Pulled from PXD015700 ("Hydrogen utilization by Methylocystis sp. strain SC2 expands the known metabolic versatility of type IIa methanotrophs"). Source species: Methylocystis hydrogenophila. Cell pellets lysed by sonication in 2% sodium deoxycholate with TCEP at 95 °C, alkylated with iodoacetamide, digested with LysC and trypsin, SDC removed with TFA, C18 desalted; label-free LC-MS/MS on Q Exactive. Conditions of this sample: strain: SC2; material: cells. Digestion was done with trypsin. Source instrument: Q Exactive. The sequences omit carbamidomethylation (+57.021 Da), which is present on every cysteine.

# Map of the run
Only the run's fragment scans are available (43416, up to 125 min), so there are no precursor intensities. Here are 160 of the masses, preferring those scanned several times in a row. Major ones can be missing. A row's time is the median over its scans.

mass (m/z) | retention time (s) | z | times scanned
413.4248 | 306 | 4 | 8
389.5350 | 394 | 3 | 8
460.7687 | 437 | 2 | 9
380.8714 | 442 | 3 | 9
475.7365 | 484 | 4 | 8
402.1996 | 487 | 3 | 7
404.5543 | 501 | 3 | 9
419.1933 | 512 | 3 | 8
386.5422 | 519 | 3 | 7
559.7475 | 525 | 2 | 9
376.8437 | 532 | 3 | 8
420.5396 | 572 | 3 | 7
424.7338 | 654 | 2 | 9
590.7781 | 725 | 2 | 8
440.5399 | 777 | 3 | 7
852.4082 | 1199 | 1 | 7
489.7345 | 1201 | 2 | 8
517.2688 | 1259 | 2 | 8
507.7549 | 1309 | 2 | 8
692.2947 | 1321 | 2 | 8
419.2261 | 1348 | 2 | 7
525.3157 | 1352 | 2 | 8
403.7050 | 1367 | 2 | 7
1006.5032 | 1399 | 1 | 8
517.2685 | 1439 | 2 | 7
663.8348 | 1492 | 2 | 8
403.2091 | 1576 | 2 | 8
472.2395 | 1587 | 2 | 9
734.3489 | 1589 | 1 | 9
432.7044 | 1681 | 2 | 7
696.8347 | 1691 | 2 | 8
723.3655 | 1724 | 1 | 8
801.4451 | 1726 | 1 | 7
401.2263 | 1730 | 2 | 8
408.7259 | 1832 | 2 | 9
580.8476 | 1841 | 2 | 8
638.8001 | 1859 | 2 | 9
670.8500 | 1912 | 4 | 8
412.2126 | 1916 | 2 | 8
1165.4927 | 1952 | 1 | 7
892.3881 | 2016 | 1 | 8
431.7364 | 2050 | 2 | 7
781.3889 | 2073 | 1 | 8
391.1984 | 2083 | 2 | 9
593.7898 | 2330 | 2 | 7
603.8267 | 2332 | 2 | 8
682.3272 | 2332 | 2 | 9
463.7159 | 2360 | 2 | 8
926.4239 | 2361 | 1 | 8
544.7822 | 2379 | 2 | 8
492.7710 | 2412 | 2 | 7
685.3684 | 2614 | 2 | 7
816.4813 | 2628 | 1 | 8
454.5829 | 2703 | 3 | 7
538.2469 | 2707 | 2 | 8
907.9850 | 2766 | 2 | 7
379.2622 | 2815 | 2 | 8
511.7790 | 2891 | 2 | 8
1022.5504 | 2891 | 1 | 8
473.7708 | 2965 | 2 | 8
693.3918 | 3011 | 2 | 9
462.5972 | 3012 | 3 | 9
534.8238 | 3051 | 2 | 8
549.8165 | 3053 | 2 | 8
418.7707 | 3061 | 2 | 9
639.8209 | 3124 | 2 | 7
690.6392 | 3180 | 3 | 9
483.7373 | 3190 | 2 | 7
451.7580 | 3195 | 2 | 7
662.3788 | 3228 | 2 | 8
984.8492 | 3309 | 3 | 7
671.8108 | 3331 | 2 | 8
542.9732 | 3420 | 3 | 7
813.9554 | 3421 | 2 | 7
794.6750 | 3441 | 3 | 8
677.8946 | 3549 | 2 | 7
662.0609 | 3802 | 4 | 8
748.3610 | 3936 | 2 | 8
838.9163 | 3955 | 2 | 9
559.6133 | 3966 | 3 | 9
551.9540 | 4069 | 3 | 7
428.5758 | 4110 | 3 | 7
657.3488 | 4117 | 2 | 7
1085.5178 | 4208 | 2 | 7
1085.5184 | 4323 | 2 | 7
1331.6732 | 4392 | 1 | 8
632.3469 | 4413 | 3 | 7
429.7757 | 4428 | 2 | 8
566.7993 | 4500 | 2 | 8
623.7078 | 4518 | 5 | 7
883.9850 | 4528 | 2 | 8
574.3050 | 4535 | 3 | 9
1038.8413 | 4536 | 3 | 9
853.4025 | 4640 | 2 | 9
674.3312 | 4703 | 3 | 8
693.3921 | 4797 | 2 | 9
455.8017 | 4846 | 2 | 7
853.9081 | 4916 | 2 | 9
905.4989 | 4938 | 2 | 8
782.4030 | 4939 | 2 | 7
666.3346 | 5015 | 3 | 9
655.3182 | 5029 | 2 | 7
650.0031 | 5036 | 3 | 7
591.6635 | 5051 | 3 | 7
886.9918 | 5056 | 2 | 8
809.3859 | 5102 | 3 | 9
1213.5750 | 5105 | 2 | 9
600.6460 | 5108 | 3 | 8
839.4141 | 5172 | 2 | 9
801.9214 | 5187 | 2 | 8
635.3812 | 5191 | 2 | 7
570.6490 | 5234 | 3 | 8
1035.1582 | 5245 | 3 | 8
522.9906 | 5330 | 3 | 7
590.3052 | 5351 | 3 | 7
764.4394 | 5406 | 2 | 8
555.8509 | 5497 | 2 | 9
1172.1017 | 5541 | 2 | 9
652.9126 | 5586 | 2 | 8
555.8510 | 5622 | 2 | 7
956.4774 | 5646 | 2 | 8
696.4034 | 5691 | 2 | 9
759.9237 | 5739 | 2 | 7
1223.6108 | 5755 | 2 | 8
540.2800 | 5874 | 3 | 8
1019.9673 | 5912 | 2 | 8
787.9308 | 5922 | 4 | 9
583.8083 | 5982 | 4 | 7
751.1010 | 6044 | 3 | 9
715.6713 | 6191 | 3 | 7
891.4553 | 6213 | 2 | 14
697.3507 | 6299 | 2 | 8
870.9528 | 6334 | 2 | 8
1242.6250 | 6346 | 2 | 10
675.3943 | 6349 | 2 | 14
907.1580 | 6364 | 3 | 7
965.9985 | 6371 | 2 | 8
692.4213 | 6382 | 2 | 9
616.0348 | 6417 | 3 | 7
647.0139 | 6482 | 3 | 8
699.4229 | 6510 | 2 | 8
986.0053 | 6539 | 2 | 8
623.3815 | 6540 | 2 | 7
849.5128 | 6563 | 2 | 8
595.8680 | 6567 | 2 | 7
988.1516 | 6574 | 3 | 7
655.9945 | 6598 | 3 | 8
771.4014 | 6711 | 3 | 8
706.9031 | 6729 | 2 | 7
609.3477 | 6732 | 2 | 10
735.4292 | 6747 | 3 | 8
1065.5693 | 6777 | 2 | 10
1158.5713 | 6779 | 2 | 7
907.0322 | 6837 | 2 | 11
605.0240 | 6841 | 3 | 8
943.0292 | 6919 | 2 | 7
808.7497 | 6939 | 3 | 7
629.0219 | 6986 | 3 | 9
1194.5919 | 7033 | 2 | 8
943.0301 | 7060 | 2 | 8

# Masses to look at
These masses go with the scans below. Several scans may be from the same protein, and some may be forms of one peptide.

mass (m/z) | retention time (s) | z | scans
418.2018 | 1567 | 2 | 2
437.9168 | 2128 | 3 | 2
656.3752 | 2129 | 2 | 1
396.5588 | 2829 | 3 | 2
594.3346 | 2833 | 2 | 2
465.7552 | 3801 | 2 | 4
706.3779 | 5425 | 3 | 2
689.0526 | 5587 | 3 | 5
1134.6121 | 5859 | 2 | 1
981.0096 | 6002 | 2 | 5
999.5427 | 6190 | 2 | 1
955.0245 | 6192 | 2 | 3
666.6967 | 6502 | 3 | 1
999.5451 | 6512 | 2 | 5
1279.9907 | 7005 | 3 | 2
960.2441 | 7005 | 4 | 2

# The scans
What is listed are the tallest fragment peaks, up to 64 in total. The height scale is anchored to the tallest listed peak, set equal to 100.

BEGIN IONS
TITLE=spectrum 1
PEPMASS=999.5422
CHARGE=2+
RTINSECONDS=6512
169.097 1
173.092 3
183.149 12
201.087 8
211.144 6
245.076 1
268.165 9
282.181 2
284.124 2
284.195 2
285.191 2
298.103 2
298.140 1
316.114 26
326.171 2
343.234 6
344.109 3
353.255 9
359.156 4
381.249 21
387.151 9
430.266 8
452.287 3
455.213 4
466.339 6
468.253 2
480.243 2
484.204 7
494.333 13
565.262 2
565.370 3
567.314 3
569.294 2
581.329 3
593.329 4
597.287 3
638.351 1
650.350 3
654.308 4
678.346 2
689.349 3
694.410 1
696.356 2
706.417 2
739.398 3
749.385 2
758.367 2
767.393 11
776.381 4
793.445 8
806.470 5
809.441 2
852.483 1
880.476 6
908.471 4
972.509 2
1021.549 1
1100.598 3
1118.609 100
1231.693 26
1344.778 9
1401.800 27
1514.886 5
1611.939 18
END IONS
Peak annotations: 169.097 (int AP), 173.092 (a2), 183.149 (int PI-CO), 201.087 (b2), 211.144 (int PI), 245.076 (int ED), 268.165 (int PIG), 282.181 (int API), 284.124 (int DAP), 284.195 (int IGL), 298.103 (b3-H2O), 316.114 (b3), 326.171 (int PID), 343.234 (y3), 359.156 (a4), 381.249 (int PIGL), 387.151 (b4), 430.266 (y4), 484.204 (b5), 494.333 (int PIGLI), 569.294 (a6), 593.329 (y5), 597.287 (b6), 654.308 (b7), 689.349 (int PIDSLY), 706.417 (y6), 739.398 (a8), 749.385 (b8-H2O), 767.393 (b8), 793.445 (y7), 806.470 (y15^2+), 852.483 (a9), 880.476 (b9), 908.471 (y8), 1021.549 (y9), 1100.598 (y10-H2O), 1118.609 (y10), 1231.693 (y11), 1344.778 (y12), 1401.800 (y13), 1514.886 (y14), 1611.939 (y15)
Assignment: AEDAPIGLIPIDSLYSPVK
Probability: 0.99
Not ruled out: none found
From: DNA-directed RNA polymerase subunit alpha (rpoA, A0ABX6EL25, Methylocystis rosea)

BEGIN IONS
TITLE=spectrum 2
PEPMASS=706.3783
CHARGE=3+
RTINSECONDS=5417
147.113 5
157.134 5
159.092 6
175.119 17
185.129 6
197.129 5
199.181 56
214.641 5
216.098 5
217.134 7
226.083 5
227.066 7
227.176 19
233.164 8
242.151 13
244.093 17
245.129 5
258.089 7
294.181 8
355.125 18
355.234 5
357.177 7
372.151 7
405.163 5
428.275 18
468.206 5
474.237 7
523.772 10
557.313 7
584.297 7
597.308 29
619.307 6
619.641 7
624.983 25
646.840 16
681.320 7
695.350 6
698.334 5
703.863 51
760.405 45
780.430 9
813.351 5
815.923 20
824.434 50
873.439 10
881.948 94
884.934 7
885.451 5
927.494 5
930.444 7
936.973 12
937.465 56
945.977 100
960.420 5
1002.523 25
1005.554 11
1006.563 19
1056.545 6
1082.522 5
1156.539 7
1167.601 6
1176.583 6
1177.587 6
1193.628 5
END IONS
Peak annotations: 175.119 (y1), 199.181 (a2), 214.641 (y3^2+), 216.098 (int QD-CO), 227.176 (b2), 242.151 (int LQ), 244.093 (int QD), 355.234 (b3), 357.177 (int LQD), 372.151 (int QDQ), 428.275 (y3), 474.237 (y7^2+), 523.772 (y8^2+), 557.313 (y4), 597.308 (y9^2+), 646.840 (y10^2+), 695.350 (y11-NH3^2+), 703.863 (y11^2+), 760.405 (y12^2+), 815.923 (y13-NH3^2+), 824.434 (y13^2+), 873.439 (y14-NH3^2+), 881.948 (y14^2+), 930.444 (y7-NH3), 936.973 (y15-H2O^2+), 937.465 (y15-NH3^2+), 945.977 (y15^2+), 1002.523 (y16^2+), 1176.583 (y9-NH3), 1177.587 (y9-NH3 iso1)
Assignment: ILQDQLNVFVNFEEPRR
Probability: 0.99
Not ruled out: none found
From: DNA-directed RNA polymerase subunit alpha (rpoA, A0ABX6EL25, Methylocystis rosea)

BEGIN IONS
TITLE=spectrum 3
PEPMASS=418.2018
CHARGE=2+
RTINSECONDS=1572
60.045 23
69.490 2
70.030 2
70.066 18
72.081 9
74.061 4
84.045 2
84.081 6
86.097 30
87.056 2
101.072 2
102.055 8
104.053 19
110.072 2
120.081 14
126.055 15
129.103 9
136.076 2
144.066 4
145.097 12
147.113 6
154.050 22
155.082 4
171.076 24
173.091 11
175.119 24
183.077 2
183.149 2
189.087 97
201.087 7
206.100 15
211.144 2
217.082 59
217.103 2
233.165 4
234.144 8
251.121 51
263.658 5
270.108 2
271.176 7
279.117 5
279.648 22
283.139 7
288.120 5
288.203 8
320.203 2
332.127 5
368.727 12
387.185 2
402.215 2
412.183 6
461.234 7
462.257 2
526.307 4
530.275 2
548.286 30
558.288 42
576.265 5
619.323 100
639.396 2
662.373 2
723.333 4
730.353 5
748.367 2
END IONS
Peak annotations: 60.045 (a1), 84.045 (immonium E-H2O), 86.097 (immonium L/I), 102.055 (immonium E), 104.053 (immonium M), 173.091 (int EA-CO), 175.119 (y1), 183.077 (int EA-H2O), 189.087 (a2), 201.087 (int EA), 217.082 (b2), 270.108 (b3-H2O), 271.176 (y2-NH3), 288.120 (b3), 288.203 (y2), 332.127 (int AEM), 402.215 (y3-NH3), 530.275 (y4-H2O), 548.286 (y4), 619.323 (y5), 730.353 (y6-H2O), 748.367 (y6)
Assignment: SEAEMLR
Probability: 0.98
Not ruled out: none found
From: DNA-directed RNA polymerase subunit alpha (rpoA, A0ABX6EL25, Methylocystis rosea)

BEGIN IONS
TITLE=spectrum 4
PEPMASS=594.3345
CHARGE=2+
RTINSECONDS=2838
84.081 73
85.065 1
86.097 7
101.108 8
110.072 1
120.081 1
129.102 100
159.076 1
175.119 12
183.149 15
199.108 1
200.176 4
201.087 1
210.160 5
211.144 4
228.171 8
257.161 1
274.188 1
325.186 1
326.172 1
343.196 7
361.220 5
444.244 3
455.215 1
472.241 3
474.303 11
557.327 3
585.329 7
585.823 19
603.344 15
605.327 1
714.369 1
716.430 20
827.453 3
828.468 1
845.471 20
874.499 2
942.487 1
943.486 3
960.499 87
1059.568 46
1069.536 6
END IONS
Peak annotations: 84.081 (immonium K-NH3), 86.097 (immonium L/I), 101.108 (a1), 175.119 (y1), 200.176 (a2), 210.160 (b2-H2O), 211.144 (b2-NH3), 228.171 (b2), 257.161 (y2-NH3), 274.188 (y2), 325.186 (b3-H2O), 326.172 (b3-NH3), 343.196 (b3), 361.220 (y3), 444.244 (a4), 455.215 (b4-NH3), 472.241 (b4), 474.303 (y4), 557.327 (a5), 585.329 (b5), 585.823 (prec-NH3^2+), 603.344 (y5), 714.369 (b6), 716.430 (y6), 827.453 (b7), 845.471 (y7), 942.487 (y8-H2O), 960.499 (y8), 1059.568 (y9)
Assignment: KVDELELSVR
Probability: 0.99
Not ruled out: none found
From: DNA-directed RNA polymerase subunit alpha (rpoA, A0ABX6EL25, Methylocystis rosea)

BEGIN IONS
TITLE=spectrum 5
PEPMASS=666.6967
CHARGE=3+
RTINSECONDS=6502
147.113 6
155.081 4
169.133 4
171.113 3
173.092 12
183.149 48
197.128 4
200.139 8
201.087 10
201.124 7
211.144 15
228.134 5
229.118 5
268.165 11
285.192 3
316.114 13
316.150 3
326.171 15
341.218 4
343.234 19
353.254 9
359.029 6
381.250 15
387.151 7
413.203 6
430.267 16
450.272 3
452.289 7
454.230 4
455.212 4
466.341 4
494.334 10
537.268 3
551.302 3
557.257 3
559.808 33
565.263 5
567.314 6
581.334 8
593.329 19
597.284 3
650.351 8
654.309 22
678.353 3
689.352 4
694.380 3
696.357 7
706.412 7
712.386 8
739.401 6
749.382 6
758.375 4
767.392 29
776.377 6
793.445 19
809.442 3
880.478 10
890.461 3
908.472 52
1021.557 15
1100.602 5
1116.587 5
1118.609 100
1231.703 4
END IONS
Same neutral mass as scan 1, in a different charge state and at about the same time. Recurring here: that scan's y4, y5, y6, y7, y8, y9, y10 and y11.
Peak annotations: 147.113 (y1), 169.133 (int PV-CO), 171.113 (int IG), 173.092 (a2), 183.149 (int PI-CO), 197.128 (int PV), 201.087 (b2), 201.124 (int SL), 211.144 (int PI), 229.118 (int ID), 268.165 (int PIG), 316.114 (b3), 316.150 (int IDS), 326.171 (int PID), 343.234 (y3), 381.250 (int PIGL), 387.151 (b4), 413.203 (int PIDS), 430.267 (y4), 494.334 (int PIGLI), 559.808 (y10^2+), 593.329 (y5), 597.284 (b6), 654.309 (b7), 689.352 (int PIDSLY), 706.412 (y6), 739.401 (a8), 749.382 (b8-H2O), 767.392 (b8), 793.445 (y7), 880.478 (b9), 890.461 (y8-H2O), 908.472 (y8), 1021.557 (y9), 1100.602 (y10-H2O), 1118.609 (y10), 1231.703 (y11)
Assignment: AEDAPIGLIPIDSLYSPVK
Probability: 0.99
Not ruled out: none found
From: DNA-directed RNA polymerase subunit alpha (rpoA, A0ABX6EL25, Methylocystis rosea)

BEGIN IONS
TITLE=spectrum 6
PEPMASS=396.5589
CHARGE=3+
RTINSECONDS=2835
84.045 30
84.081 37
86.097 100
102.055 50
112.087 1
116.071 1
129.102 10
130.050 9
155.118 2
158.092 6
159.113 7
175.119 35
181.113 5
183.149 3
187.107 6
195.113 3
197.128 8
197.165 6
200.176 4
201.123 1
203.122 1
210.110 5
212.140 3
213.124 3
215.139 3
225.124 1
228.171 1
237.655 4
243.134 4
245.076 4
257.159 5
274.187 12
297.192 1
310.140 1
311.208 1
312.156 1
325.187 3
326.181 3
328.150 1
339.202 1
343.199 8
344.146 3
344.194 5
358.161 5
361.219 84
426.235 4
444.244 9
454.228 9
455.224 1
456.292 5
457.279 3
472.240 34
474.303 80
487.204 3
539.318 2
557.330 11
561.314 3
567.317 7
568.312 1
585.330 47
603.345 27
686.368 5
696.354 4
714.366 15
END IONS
The same neutral mass as scan 4, in a different charge state and at about the same time. Shared peaks include that scan's b4, b5, b6, y1, y2, y3, y4 and y5.
Peak annotations: 84.045 (immonium E-H2O), 84.081 (immonium K-NH3), 86.097 (immonium L/I), 102.055 (immonium E), 112.087 (immonium R-NH3), 158.092 (y1-NH3), 159.113 (int SV-CO), 175.119 (y1), 181.113 (y3^2+), 187.107 (int SV), 200.176 (a2), 201.123 (int LS), 215.139 (int EL-CO), 225.124 (int EL-H2O), 228.171 (b2), 237.655 (y4^2+), 243.134 (int EL), 245.076 (int DE), 257.159 (y2-NH3), 274.187 (y2), 325.187 (b3-H2O), 343.199 (b3), 344.146 (int VDE), 344.194 (y3-NH3), 358.161 (int DEL), 361.219 (y3), 444.244 (a4), 454.228 (b4-H2O), 456.292 (y4-H2O), 457.279 (y4-NH3), 472.240 (b4), 474.303 (y4), 487.204 (int DELE), 557.330 (a5), 567.317 (b5-H2O), 585.330 (b5), 603.345 (y5), 686.368 (a6), 696.354 (b6-H2O), 714.366 (b6)
Assignment: KVDELELSVR
Probability: 0.99
Not ruled out: none found
From: DNA-directed RNA polymerase subunit alpha (rpoA, A0ABX6EL25, Methylocystis rosea)

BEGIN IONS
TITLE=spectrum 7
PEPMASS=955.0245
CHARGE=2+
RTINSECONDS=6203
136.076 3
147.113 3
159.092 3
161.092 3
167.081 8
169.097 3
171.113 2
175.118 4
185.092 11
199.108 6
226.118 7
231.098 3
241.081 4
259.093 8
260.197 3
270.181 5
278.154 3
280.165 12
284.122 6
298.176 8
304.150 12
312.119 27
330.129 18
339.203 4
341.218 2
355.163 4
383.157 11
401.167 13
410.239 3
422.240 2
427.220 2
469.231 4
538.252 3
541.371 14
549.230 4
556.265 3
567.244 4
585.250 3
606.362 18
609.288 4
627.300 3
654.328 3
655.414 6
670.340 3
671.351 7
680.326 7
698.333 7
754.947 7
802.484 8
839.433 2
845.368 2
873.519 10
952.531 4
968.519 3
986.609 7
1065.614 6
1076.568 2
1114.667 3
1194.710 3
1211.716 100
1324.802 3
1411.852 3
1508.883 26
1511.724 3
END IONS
Peak annotations: 147.113 (y1), 167.081 (int PS-H2O), 169.097 (int AP), 185.092 (int PS), 226.118 (int PQ), 231.098 (a2), 241.081 (b2-H2O), 259.093 (b2), 260.197 (y2), 280.165 (int PSI-H2O), 298.176 (int PSI), 312.119 (b3-H2O), 330.129 (b3), 339.203 (int IPQ), 383.157 (b4-H2O), 401.167 (b4), 410.239 (int PQLA), 541.371 (y5), 567.244 (b6-H2O), 585.250 (b6), 606.362 (y11^2+), 655.414 (y6), 670.340 (a7), 671.351 (int PQLAFN), 680.326 (b7-H2O), 698.333 (b7), 754.947 (y14^2+), 802.484 (y7), 873.519 (y8), 986.609 (y9), 1114.667 (y10), 1211.716 (y11), 1324.802 (y12), 1508.883 (y14)
Assignment: EEAAPSIPQLAFNPALLK
Probability: 0.99
Not ruled out: none found
From: DNA-directed RNA polymerase subunit alpha (rpoA, A0ABX6EL25, Methylocystis rosea)

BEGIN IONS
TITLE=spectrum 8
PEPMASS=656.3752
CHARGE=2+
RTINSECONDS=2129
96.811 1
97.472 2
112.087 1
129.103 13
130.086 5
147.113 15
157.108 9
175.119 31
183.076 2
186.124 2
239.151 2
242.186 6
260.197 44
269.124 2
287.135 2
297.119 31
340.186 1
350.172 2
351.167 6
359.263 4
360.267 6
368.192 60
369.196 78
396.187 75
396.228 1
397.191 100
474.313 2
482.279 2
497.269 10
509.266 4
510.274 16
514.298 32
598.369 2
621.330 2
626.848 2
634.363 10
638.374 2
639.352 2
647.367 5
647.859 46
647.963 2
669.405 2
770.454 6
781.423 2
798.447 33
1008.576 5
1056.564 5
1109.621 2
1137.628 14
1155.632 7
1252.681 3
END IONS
Peak annotations: 112.087 (immonium R-NH3), 157.108 (y1-H2O), 175.119 (y1), 239.151 (b2-NH3), 287.135 (y2-NH3), 340.186 (int EPL), 497.269 (y4-NH3), 514.298 (y4), 598.369 (b6), 647.367 (prec-H2O^2+), 647.859 (prec-NH3^2+), 669.405 (b7), 770.454 (a8), 781.423 (b8-NH3), 798.447 (b8), 1008.576 (b10), 1056.564 (y10), 1137.628 (b11), 1155.632 (y11)
Assignment: RVATAVAEPLER
Probability: 0.90
Not ruled out: none found
From: DNA-directed RNA polymerase subunit alpha (rpoA, A0ABX6EL25, Methylocystis rosea)

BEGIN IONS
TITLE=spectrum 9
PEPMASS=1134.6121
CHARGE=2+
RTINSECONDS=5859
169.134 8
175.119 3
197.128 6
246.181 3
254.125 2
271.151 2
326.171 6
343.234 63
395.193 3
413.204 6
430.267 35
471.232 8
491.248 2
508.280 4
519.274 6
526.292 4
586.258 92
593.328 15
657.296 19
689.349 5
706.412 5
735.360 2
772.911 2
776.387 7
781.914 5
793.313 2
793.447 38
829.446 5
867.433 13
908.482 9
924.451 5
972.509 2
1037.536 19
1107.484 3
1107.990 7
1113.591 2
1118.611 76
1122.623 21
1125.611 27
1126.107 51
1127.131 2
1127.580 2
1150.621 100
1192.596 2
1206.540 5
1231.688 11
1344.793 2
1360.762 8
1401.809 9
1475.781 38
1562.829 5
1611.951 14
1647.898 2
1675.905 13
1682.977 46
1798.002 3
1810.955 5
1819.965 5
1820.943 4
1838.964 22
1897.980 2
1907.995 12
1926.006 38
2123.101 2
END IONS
Relative to scan 1, this peptide measures about 270.14 Da heavier. Shared peaks include scan 1's y6, y7, y8, y10, y11, y12, y13 and y15. Moved by the same mass: that scan's b2 to 471.232 (b4 here), b3 to 586.258 (b5 here), b4 to 657.296 (b6 here), b6 to 867.433 (b8 here), b7 to 924.451 (b9 here).
Peak annotations: 169.134 (int PV-CO), 197.128 (int PV), 246.181 (y2), 254.125 (b2-NH3), 271.151 (b2), 326.171 (int PID), 343.234 (y3), 413.204 (int PIDS), 430.267 (y4), 471.232 (b4), 519.274 (b10^2+), 526.292 (int PIDSL), 586.258 (b5), 593.328 (y5), 657.296 (b6), 689.349 (int PIDSLY), 706.412 (y6), 772.911 (b15-H2O^2+), 781.914 (b15^2+), 793.447 (y7), 829.446 (b16-H2O^2+), 867.433 (b8), 908.482 (y8), 924.451 (b9), 1037.536 (b10), 1118.611 (y10), 1122.623 (a11), 1125.611 (prec-H2O^2+), 1126.107 (prec-NH3^2+), 1150.621 (b11), 1231.688 (y11), 1344.793 (y12), 1360.762 (b13), 1401.809 (y13), 1475.781 (b14), 1562.829 (b15), 1611.951 (y15), 1675.905 (b16), 1682.977 (y16), 1798.002 (y17), 1820.943 (b17-H2O), 1838.964 (b17), 1907.995 (b18-H2O), 1926.006 (b18)
Assignment: NRAEDAPIGLIPIDSLYSPVK
Probability: 0.99
Not ruled out: none found
From: DNA-directed RNA polymerase subunit alpha (rpoA, A0ABX6EL25, Methylocystis rosea)

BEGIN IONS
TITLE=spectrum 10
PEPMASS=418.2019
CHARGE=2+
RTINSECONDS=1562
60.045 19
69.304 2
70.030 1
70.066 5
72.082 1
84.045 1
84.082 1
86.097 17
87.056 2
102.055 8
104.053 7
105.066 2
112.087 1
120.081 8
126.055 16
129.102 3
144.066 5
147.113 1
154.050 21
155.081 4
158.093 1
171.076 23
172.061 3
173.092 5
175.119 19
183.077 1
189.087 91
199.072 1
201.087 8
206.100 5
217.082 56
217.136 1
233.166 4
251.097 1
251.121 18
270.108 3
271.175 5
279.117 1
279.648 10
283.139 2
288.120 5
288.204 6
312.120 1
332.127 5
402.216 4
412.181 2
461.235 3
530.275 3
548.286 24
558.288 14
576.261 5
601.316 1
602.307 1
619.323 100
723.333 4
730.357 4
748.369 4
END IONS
The same precursor as scan 3 and at about the same time. Shared peaks include that scan's b2, b3, y1, y2, y4, y5 and y6.
Peak annotations: 60.045 (a1), 84.045 (immonium E-H2O), 86.097 (immonium L/I), 102.055 (immonium E), 104.053 (immonium M), 112.087 (immonium R-NH3), 158.093 (y1-NH3), 173.092 (int EA-CO), 175.119 (y1), 183.077 (int EA-H2O), 189.087 (a2), 199.072 (b2-H2O), 201.087 (int EA), 217.082 (b2), 270.108 (b3-H2O), 271.175 (y2-NH3), 288.120 (b3), 288.204 (y2), 332.127 (int AEM), 402.216 (y3-NH3), 530.275 (y4-H2O), 548.286 (y4), 601.316 (y5-H2O), 619.323 (y5), 730.357 (y6-H2O), 748.369 (y6)
Assignment: SEAEMLR
Probability: 0.99
Not ruled out: none found
From: DNA-directed RNA polymerase subunit alpha (rpoA, A0ABX6EL25, Methylocystis rosea)

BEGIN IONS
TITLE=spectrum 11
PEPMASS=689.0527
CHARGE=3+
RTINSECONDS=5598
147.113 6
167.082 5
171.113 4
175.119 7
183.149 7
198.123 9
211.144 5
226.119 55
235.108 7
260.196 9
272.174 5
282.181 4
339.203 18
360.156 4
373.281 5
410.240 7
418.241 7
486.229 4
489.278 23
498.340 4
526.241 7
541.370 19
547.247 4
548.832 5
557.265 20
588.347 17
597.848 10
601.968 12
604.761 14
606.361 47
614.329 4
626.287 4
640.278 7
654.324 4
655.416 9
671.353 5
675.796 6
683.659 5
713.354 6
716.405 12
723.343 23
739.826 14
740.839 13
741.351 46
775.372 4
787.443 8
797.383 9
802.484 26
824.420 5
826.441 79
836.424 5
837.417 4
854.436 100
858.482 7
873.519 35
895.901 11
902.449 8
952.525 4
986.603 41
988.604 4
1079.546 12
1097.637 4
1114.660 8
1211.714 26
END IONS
Against scan 7, the neutral mass is about 156.10 Da heavier. Recurring here: scan 7's y5, y6, y7, y8, y9, y10, y11 and y11^2+. Moved by the same mass: scan 7's b3 to 486.229 (b4 here), b4 to 557.265 (b5 here), b6 to 741.351 (b7 here), b7 to 854.436 (b8 here).
Peak annotations: 147.113 (y1), 183.149 (int IP-CO), 198.123 (int PQ-CO), 211.144 (int IP), 226.119 (int PQ), 235.108 (b4-NH3^2+), 260.196 (y2), 282.181 (int PAL), 339.203 (int IPQ), 373.281 (y3), 410.240 (int PQLA), 486.229 (b4), 541.370 (y5), 557.265 (b5), 597.848 (y11-NH3^2+), 606.361 (y11^2+), 654.324 (b6), 655.416 (y6), 671.353 (int PQLAFN), 713.354 (a7), 723.343 (b7-H2O), 741.351 (b7), 802.484 (y7), 826.441 (a8), 836.424 (b8-H2O), 837.417 (b8-NH3), 854.436 (b8), 873.519 (y8), 986.603 (y9), 1079.546 (b10), 1097.637 (y10-NH3), 1114.660 (y10), 1211.714 (y11)
Assignment: REEAAPSIPQLAFNPALLK
Probability: 0.99
Not ruled out: none found
From: DNA-directed RNA polymerase subunit alpha (rpoA, A0ABX6EL25, Methylocystis rosea)

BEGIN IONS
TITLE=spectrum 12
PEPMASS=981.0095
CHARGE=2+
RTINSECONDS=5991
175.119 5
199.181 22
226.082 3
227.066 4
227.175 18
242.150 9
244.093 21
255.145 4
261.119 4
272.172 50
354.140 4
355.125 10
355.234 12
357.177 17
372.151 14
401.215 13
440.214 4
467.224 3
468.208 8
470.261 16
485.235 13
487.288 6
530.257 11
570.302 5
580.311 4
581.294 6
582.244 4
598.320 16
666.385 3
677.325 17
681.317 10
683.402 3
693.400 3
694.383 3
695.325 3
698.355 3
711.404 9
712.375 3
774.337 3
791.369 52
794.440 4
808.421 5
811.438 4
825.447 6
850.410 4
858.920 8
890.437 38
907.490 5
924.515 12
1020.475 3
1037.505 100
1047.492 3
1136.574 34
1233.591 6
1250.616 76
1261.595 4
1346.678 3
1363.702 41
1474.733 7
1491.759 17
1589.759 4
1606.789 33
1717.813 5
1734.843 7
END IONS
Relative to scan 2, the neutral mass is about 156.11 Da lighter. Recurring here: scan 2's b2, b3 and y1. Moved by the same mass: scan 2's y3 to 272.172 (y2 here), y4 to 401.215 (y3 here).
Peak annotations: 175.119 (y1), 199.181 (a2), 227.175 (b2), 242.150 (int LQ), 244.093 (int QD), 255.145 (y2-NH3), 272.172 (y2), 355.234 (b3), 357.177 (int LQD), 372.151 (int QDQ), 401.215 (y3), 470.261 (b4), 485.235 (int LQDQ), 530.257 (y4), 580.311 (b5-H2O), 581.294 (b5-NH3), 598.320 (b5), 677.325 (y5), 693.400 (b6-H2O), 694.383 (b6-NH3), 711.404 (b6), 774.337 (y6-NH3), 791.369 (y6), 808.421 (b7-NH3), 825.447 (b7), 858.920 (y14-H2O^2+), 890.437 (y7), 907.490 (b8-NH3), 924.515 (b8), 1020.475 (y8-NH3), 1037.505 (y8), 1136.574 (y9), 1233.591 (y10-NH3), 1250.616 (y10), 1346.678 (y11-NH3), 1363.702 (y11), 1474.733 (y12-NH3), 1491.759 (y12), 1589.759 (y13-NH3), 1606.789 (y13), 1717.813 (y14-NH3), 1734.843 (y14)
Assignment: ILQDQLNVFVNFEEPR
Probability: 0.99
Not ruled out: none found
From: DNA-directed RNA polymerase subunit alpha (rpoA, A0ABX6EL25, Methylocystis rosea)

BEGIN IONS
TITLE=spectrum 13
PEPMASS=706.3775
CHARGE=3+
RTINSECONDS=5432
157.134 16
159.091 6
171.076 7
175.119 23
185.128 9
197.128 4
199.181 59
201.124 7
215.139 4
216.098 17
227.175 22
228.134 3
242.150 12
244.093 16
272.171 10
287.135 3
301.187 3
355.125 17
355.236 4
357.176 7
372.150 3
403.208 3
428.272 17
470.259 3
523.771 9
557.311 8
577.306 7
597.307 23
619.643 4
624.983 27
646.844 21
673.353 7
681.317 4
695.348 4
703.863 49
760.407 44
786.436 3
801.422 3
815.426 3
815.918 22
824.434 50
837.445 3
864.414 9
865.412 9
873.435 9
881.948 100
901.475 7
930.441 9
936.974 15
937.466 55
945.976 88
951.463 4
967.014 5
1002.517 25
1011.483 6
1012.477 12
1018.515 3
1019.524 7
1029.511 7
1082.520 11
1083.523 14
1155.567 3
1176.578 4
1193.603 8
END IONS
The same precursor as scan 2 and at about the same time. Shared peaks include that scan's y9^2+, y10^2+, y11^2+, y12^2+, y13^2+, y14^2+, y15^2+ and y16^2+.
Peak annotations: 175.119 (y1), 199.181 (a2), 216.098 (int QD-CO), 227.175 (b2), 228.134 (int LN), 242.150 (int LQ), 244.093 (int QD), 355.236 (b3), 357.176 (int LQD), 372.150 (int QDQ), 428.272 (y3), 470.259 (b4), 523.771 (y8^2+), 557.311 (y4), 597.307 (y9^2+), 646.844 (y10^2+), 695.348 (y11-NH3^2+), 703.863 (y11^2+), 760.407 (y12^2+), 815.426 (y6-H2O), 815.918 (y13-NH3^2+), 824.434 (y13^2+), 873.435 (y14-NH3^2+), 881.948 (y14^2+), 930.441 (y7-NH3), 936.974 (y15-H2O^2+), 937.466 (y15-NH3^2+), 945.976 (y15^2+), 1002.517 (y16^2+), 1029.511 (y8-NH3), 1176.578 (y9-NH3), 1193.603 (y9)
Assignment: ILQDQLNVFVNFEEPRR
Probability: 0.99
Not ruled out: none found
From: DNA-directed RNA polymerase subunit alpha (rpoA, A0ABX6EL25, Methylocystis rosea)

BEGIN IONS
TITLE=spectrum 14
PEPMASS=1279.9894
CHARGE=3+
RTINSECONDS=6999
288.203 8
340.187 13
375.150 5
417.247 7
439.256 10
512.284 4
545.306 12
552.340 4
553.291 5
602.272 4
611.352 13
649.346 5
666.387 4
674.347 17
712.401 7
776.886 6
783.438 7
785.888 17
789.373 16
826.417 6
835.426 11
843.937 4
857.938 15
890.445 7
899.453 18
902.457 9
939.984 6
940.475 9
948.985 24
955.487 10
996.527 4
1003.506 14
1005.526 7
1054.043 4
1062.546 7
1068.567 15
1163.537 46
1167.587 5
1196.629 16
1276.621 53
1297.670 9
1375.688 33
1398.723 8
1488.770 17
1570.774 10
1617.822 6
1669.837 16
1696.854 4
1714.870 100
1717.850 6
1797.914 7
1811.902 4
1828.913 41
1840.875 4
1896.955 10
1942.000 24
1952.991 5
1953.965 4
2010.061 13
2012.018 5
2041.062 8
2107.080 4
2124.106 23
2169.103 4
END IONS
Peak annotations: 288.203 (y2), 340.187 (int PEL), 417.247 (y3), 439.256 (int PELV), 512.284 (b6), 545.306 (y5), 552.340 (int PELVI), 611.352 (b7), 674.347 (y6), 712.401 (b8), 783.438 (b9), 789.373 (y7), 857.938 (y15^2+), 890.445 (b19-NH3^2+), 902.457 (y8), 939.984 (b20-NH3^2+), 955.487 (b11), 996.527 (b21-NH3^2+), 1003.506 (y9), 1068.567 (b12), 1163.537 (y10), 1196.629 (b13), 1276.621 (y11), 1375.688 (y12), 1488.770 (y13), 1617.822 (y14), 1696.854 (y15-H2O), 1714.870 (y15), 1811.902 (y16-NH3), 1828.913 (y16), 1942.000 (y17), 2041.062 (y18)
Assignment: KTGPGAVTAGDIQVTGDVQ[Deamidated]VLNPELVICTLDEGAEIR at M+1
Probability: 0.75
Not ruled out: KTGPGAVTAGDIQVTGDVQVLNPELVICTLDEGAEIR at M+2 (0.10); other (0.15)
The 1 Da shift has two readings: isotope or deamidation.
From: DNA-directed RNA polymerase subunit alpha (rpoA, A0ABX6EL25, Methylocystis rosea)

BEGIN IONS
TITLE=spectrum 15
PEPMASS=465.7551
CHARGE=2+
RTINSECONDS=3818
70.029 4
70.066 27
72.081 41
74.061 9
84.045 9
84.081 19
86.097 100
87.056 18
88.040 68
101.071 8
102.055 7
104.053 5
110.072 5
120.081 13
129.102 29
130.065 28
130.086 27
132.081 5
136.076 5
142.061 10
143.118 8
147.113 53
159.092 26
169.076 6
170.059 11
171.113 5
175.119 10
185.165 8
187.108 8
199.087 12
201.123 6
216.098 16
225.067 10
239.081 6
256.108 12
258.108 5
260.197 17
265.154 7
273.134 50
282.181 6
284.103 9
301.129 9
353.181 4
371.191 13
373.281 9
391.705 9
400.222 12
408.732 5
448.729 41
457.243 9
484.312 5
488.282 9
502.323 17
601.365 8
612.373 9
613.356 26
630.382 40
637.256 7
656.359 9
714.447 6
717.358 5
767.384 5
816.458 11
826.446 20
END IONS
Peak annotations: 84.045 (immonium E-H2O), 84.081 (immonium K-NH3), 86.097 (immonium L/I), 87.056 (a1), 101.071 (immonium Q), 102.055 (immonium E), 129.102 (y1-H2O), 130.086 (y1-NH3), 147.113 (y1), 159.092 (immonium W), 258.108 (int QE), 260.197 (y2), 273.134 (a2), 284.103 (b2-NH3), 301.129 (b2), 353.181 (int QEL-H2O), 371.191 (int QEL), 373.281 (y3), 400.222 (y6-NH3^2+), 408.732 (y6^2+), 457.243 (prec-NH3^2+), 484.312 (y4-H2O), 502.323 (y4), 612.373 (y5-H2O), 613.356 (y5-NH3), 630.382 (y5), 816.458 (y6)
Assignment: NWQELIK
Probability: 0.99
Not ruled out: none found
From: DNA-directed RNA polymerase subunit alpha (rpoA, A0ABX6EL25, Methylocystis rosea)

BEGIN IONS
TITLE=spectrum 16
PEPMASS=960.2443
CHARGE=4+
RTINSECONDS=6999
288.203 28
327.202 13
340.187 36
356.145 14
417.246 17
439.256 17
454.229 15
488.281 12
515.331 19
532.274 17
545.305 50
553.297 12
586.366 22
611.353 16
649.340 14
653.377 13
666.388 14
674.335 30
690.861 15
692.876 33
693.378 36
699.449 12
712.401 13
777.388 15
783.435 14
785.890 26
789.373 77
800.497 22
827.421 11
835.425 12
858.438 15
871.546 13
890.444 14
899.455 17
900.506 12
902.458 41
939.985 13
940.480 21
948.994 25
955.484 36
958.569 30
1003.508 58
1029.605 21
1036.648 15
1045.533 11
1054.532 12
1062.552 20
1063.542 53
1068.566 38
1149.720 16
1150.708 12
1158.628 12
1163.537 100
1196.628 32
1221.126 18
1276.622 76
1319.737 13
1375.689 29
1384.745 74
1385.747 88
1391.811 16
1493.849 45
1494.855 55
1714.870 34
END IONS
Peak annotations: 288.203 (y2), 327.202 (int VQV), 340.187 (int PEL), 417.246 (y3), 439.256 (int PELV), 488.281 (y4), 545.305 (y5), 611.353 (b7), 712.401 (b8), 783.435 (b9), 789.373 (y7), 902.458 (y8), 955.484 (b11), 1003.508 (y9), 1068.566 (b12), 1163.537 (y10), 1196.628 (b13), 1221.126 (y22^2+), 1276.622 (y11), 1375.689 (y12), 1714.870 (y15)
Assignment: KTGPGAVTAGDIQVTGDVQVLN[Deamidated]PELVICTLDEGAEIR at M+1
Probability: 0.70
Not ruled out: KTGPGAVTAGDIQVTGDVQ[Deamidated]VLNPELVICTLDEGAEIR at M+1 (0.15)
From: DNA-directed RNA polymerase subunit alpha (rpoA, A0ABX6EL25, Methylocystis rosea)

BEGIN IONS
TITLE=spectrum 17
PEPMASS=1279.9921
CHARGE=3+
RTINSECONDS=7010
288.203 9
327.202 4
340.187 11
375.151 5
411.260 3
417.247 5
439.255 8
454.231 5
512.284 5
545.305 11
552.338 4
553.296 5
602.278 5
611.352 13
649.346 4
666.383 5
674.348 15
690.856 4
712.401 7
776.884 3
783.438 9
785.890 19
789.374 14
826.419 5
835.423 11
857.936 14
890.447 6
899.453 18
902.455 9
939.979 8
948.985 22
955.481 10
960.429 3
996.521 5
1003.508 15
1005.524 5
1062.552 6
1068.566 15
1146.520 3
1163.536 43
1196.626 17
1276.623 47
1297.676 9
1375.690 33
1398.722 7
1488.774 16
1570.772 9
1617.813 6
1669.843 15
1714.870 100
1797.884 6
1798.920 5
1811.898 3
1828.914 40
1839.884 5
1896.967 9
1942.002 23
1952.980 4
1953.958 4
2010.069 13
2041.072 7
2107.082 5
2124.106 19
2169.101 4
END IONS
Peak annotations: 288.203 (y2), 327.202 (int VLN), 340.187 (int PEL), 417.247 (y3), 439.255 (int PELV), 454.231 (int LNPE), 512.284 (b6), 545.305 (y5), 552.338 (int PELVI), 611.352 (b7), 674.348 (y6), 712.401 (b8), 783.438 (b9), 789.374 (y7), 857.936 (y15^2+), 890.447 (b19-NH3^2+), 902.455 (y8), 939.979 (b20-NH3^2+), 955.481 (b11), 996.521 (b21-NH3^2+), 1003.508 (y9), 1068.566 (b12), 1146.520 (y10-NH3), 1163.536 (y10), 1196.626 (b13), 1276.623 (y11), 1375.690 (y12), 1488.774 (y13), 1617.813 (y14), 1714.870 (y15), 1811.898 (y16-NH3), 1828.914 (y16), 1942.002 (y17), 2041.072 (y18)
Assignment: KTGPGAVTAGDIQVTGDVQ[Deamidated]VLNPELVICTLDEGAEIR at M+1
Probability: 0.45
Not ruled out: KTGPGAVTAGDIQVTGDVQVLNPELVICTLDEGAEIR at M+2 (0.40); other (0.15)
The 1 Da shift has two readings: isotope or deamidation.
From: DNA-directed RNA polymerase subunit alpha (rpoA, A0ABX6EL25, Methylocystis rosea)

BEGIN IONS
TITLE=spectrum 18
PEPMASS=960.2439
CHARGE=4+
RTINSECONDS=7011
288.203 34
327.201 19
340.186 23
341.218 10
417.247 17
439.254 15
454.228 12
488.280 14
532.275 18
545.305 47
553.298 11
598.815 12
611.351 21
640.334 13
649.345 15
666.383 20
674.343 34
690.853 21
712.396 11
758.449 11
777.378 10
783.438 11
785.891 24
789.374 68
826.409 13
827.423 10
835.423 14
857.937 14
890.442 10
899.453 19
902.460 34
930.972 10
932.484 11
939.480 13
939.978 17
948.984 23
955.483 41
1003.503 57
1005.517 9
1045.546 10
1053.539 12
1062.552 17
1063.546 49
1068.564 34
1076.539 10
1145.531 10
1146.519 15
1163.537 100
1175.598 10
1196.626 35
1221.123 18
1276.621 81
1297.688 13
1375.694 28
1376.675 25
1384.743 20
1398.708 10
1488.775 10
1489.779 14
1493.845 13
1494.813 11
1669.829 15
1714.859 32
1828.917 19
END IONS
Peak annotations: 288.203 (y2), 327.201 (int VQV), 340.186 (int PEL), 341.218 (int IQV), 417.247 (y3), 439.254 (int PELV), 488.280 (y4), 545.305 (y5), 598.815 (b13^2+), 611.351 (b7), 674.343 (y6), 712.396 (b8), 783.438 (b9), 789.374 (y7), 857.937 (y15^2+), 902.460 (y8), 939.480 (b20-NH3^2+), 939.978 (b20-NH3^2+ iso1), 955.483 (b11), 1003.503 (y9), 1053.539 (b22-NH3^2+), 1068.564 (b12), 1076.539 (y19-H2O^2+), 1145.531 (y10-H2O), 1146.519 (y10-NH3), 1163.537 (y10), 1196.626 (b13), 1221.123 (y22^2+), 1276.621 (y11), 1375.694 (y12), 1376.675 (y25-NH3^2+), 1488.775 (y13), 1489.779 (y13 iso1), 1714.859 (y15)
Assignment: KTGPGAVTAGDIQVTGDVQVLN[Deamidated]PELVICTLDEGAEIR at M+1
Probability: 0.60
Not ruled out: KTGPGAVTAGDIQVTGDVQ[Deamidated]VLNPELVICTLDEGAEIR at M+1 (0.30)
From: DNA-directed RNA polymerase subunit alpha (rpoA, A0ABX6EL25, Methylocystis rosea)

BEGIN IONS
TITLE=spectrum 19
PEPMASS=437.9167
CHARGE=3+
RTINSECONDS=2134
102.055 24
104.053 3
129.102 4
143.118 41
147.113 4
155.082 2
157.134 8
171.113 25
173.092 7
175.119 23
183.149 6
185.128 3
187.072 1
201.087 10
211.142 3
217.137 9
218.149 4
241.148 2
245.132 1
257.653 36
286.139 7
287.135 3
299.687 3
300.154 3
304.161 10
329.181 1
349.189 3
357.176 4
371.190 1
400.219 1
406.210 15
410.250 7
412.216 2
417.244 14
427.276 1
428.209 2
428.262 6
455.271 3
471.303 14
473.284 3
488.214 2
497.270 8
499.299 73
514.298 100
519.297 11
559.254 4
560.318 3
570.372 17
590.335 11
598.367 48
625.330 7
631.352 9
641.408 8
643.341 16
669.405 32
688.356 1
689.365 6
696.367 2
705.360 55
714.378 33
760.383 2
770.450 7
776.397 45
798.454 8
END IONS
The same neutral mass as scan 8, at another charge and at about the same time. Recurring here: scan 8's b6, b7, b8, y1 and y4.
Peak annotations: 102.055 (immonium E), 143.118 (int VA-CO), 155.082 (int AT-H2O), 171.113 (int VA), 173.092 (int AT), 175.119 (y1), 201.087 (int AE), 241.148 (b5-H2O^2+), 257.653 (y4^2+), 287.135 (y2-NH3), 299.687 (b6^2+), 300.154 (int VAE), 304.161 (y2), 329.181 (y9^3+), 371.190 (int AVAE), 400.219 (y3-NH3), 410.250 (b4-H2O), 417.244 (y3), 428.262 (b4), 471.303 (a5), 497.270 (y4-NH3), 499.299 (b5), 514.298 (y4), 570.372 (a6), 598.367 (b6), 625.330 (y5-H2O), 641.408 (a7), 643.341 (y5), 669.405 (b7), 696.367 (y6-H2O), 714.378 (y6), 770.450 (a8), 798.454 (b8)
Assignment: RVATAVAEPLER
Probability: 0.99
Not ruled out: none found
From: DNA-directed RNA polymerase subunit alpha (rpoA, A0ABX6EL25, Methylocystis rosea)

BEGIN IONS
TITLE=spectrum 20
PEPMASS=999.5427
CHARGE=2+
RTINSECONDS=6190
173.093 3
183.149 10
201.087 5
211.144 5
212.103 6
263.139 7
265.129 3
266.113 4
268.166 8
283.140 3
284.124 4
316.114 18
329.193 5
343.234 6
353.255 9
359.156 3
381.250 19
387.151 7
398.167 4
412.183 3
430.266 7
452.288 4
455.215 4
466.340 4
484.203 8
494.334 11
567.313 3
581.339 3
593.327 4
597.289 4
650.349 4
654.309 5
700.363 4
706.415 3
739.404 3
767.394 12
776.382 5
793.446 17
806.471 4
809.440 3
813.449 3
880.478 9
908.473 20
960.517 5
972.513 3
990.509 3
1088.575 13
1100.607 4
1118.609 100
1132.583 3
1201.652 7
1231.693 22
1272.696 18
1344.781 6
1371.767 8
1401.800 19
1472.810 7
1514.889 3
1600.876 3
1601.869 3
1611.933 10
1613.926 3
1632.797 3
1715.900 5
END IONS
The same precursor as scan 1, but 5 min earlier. The peaks in common include scan 1's y8, y10, y11, y12, y13, y14, y15 and y15^2+.
Peak annotations: 173.093 (a2), 183.149 (int PI-CO), 201.087 (b2), 211.144 (int PI), 268.166 (int PIG), 284.124 (int DAP), 316.114 (b3), 343.234 (y3), 359.156 (a4), 381.250 (int PIGL), 387.151 (b4), 430.266 (y4), 484.203 (b5), 494.334 (int PIGLI), 593.327 (y5), 597.289 (b6), 654.309 (b7), 706.415 (y6), 739.404 (a8), 767.394 (b8), 793.446 (y7), 806.471 (y15^2+), 880.478 (b9), 908.473 (y8), 1100.607 (y10-H2O), 1118.609 (y10), 1231.693 (y11), 1344.781 (y12), 1401.800 (y13), 1514.889 (y14), 1611.933 (y15)
Assignment: AEDAPIGLIPIDSLYSPVK
Probability: 0.99
Not ruled out: none found
From: DNA-directed RNA polymerase subunit alpha (rpoA, A0ABX6EL25, Methylocystis rosea)
Another precursor seems to contribute: NPADQTVAIQFLLEEGPR, 2+, precursor 999.52. Ions: 212.103 (b2), 283.140 (b3), 329.193 (y3), 398.167 (b4), 700.363 (y6), 813.449 (y7), 960.517 (y8), 1088.575 (y9), 1201.652 (y10), 1272.696 (y11), 1371.767 (y12), 1472.810 (y13), 1600.876 (y14), 1715.900 (y15)

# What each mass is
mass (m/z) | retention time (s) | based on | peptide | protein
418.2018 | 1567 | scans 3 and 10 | SEAEMLR | rpoA
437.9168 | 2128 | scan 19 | RVATAVAEPLER | rpoA
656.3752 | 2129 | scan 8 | RVATAVAEPLER | rpoA
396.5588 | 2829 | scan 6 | KVDELELSVR | rpoA
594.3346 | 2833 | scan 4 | KVDELELSVR | rpoA
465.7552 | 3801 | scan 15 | NWQELIK | rpoA
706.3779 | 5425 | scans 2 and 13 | ILQDQLNVFVNFEEPRR | rpoA
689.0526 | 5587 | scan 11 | REEAAPSIPQLAFNPALLK | rpoA
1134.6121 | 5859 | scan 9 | NRAEDAPIGLIPIDSLYSPVK | rpoA
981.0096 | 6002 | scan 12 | ILQDQLNVFVNFEEPR | rpoA
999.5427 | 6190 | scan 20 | AEDAPIGLIPIDSLYSPVK | rpoA
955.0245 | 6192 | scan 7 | EEAAPSIPQLAFNPALLK | rpoA
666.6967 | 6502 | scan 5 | AEDAPIGLIPIDSLYSPVK | rpoA
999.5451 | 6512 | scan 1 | AEDAPIGLIPIDSLYSPVK | rpoA
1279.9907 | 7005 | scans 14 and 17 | KTGPGAVTAGDIQVTGDVQ[Deamidated]VLNPELVICTLDEGAEIR at M+1 (uncertain) | rpoA
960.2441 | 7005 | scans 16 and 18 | KTGPGAVTAGDIQVTGDVQVLN[Deamidated]PELVICTLDEGAEIR at M+1 (uncertain) | rpoA

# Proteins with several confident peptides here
- Scans 1, 2, 3, 4, 5, 6, 7, 8, 9, 10, 11, 12, 13, 14, 15, 16, 17, 18, 19 and 20: 11 peptides of DNA-directed RNA polymerase subunit alpha (rpoA, A0ABX6EL25, Methylocystis rosea). These scans cover residues 6-12, 26-37, 108-144, 161-181, 223-267 and 287-293 of its 339 residues.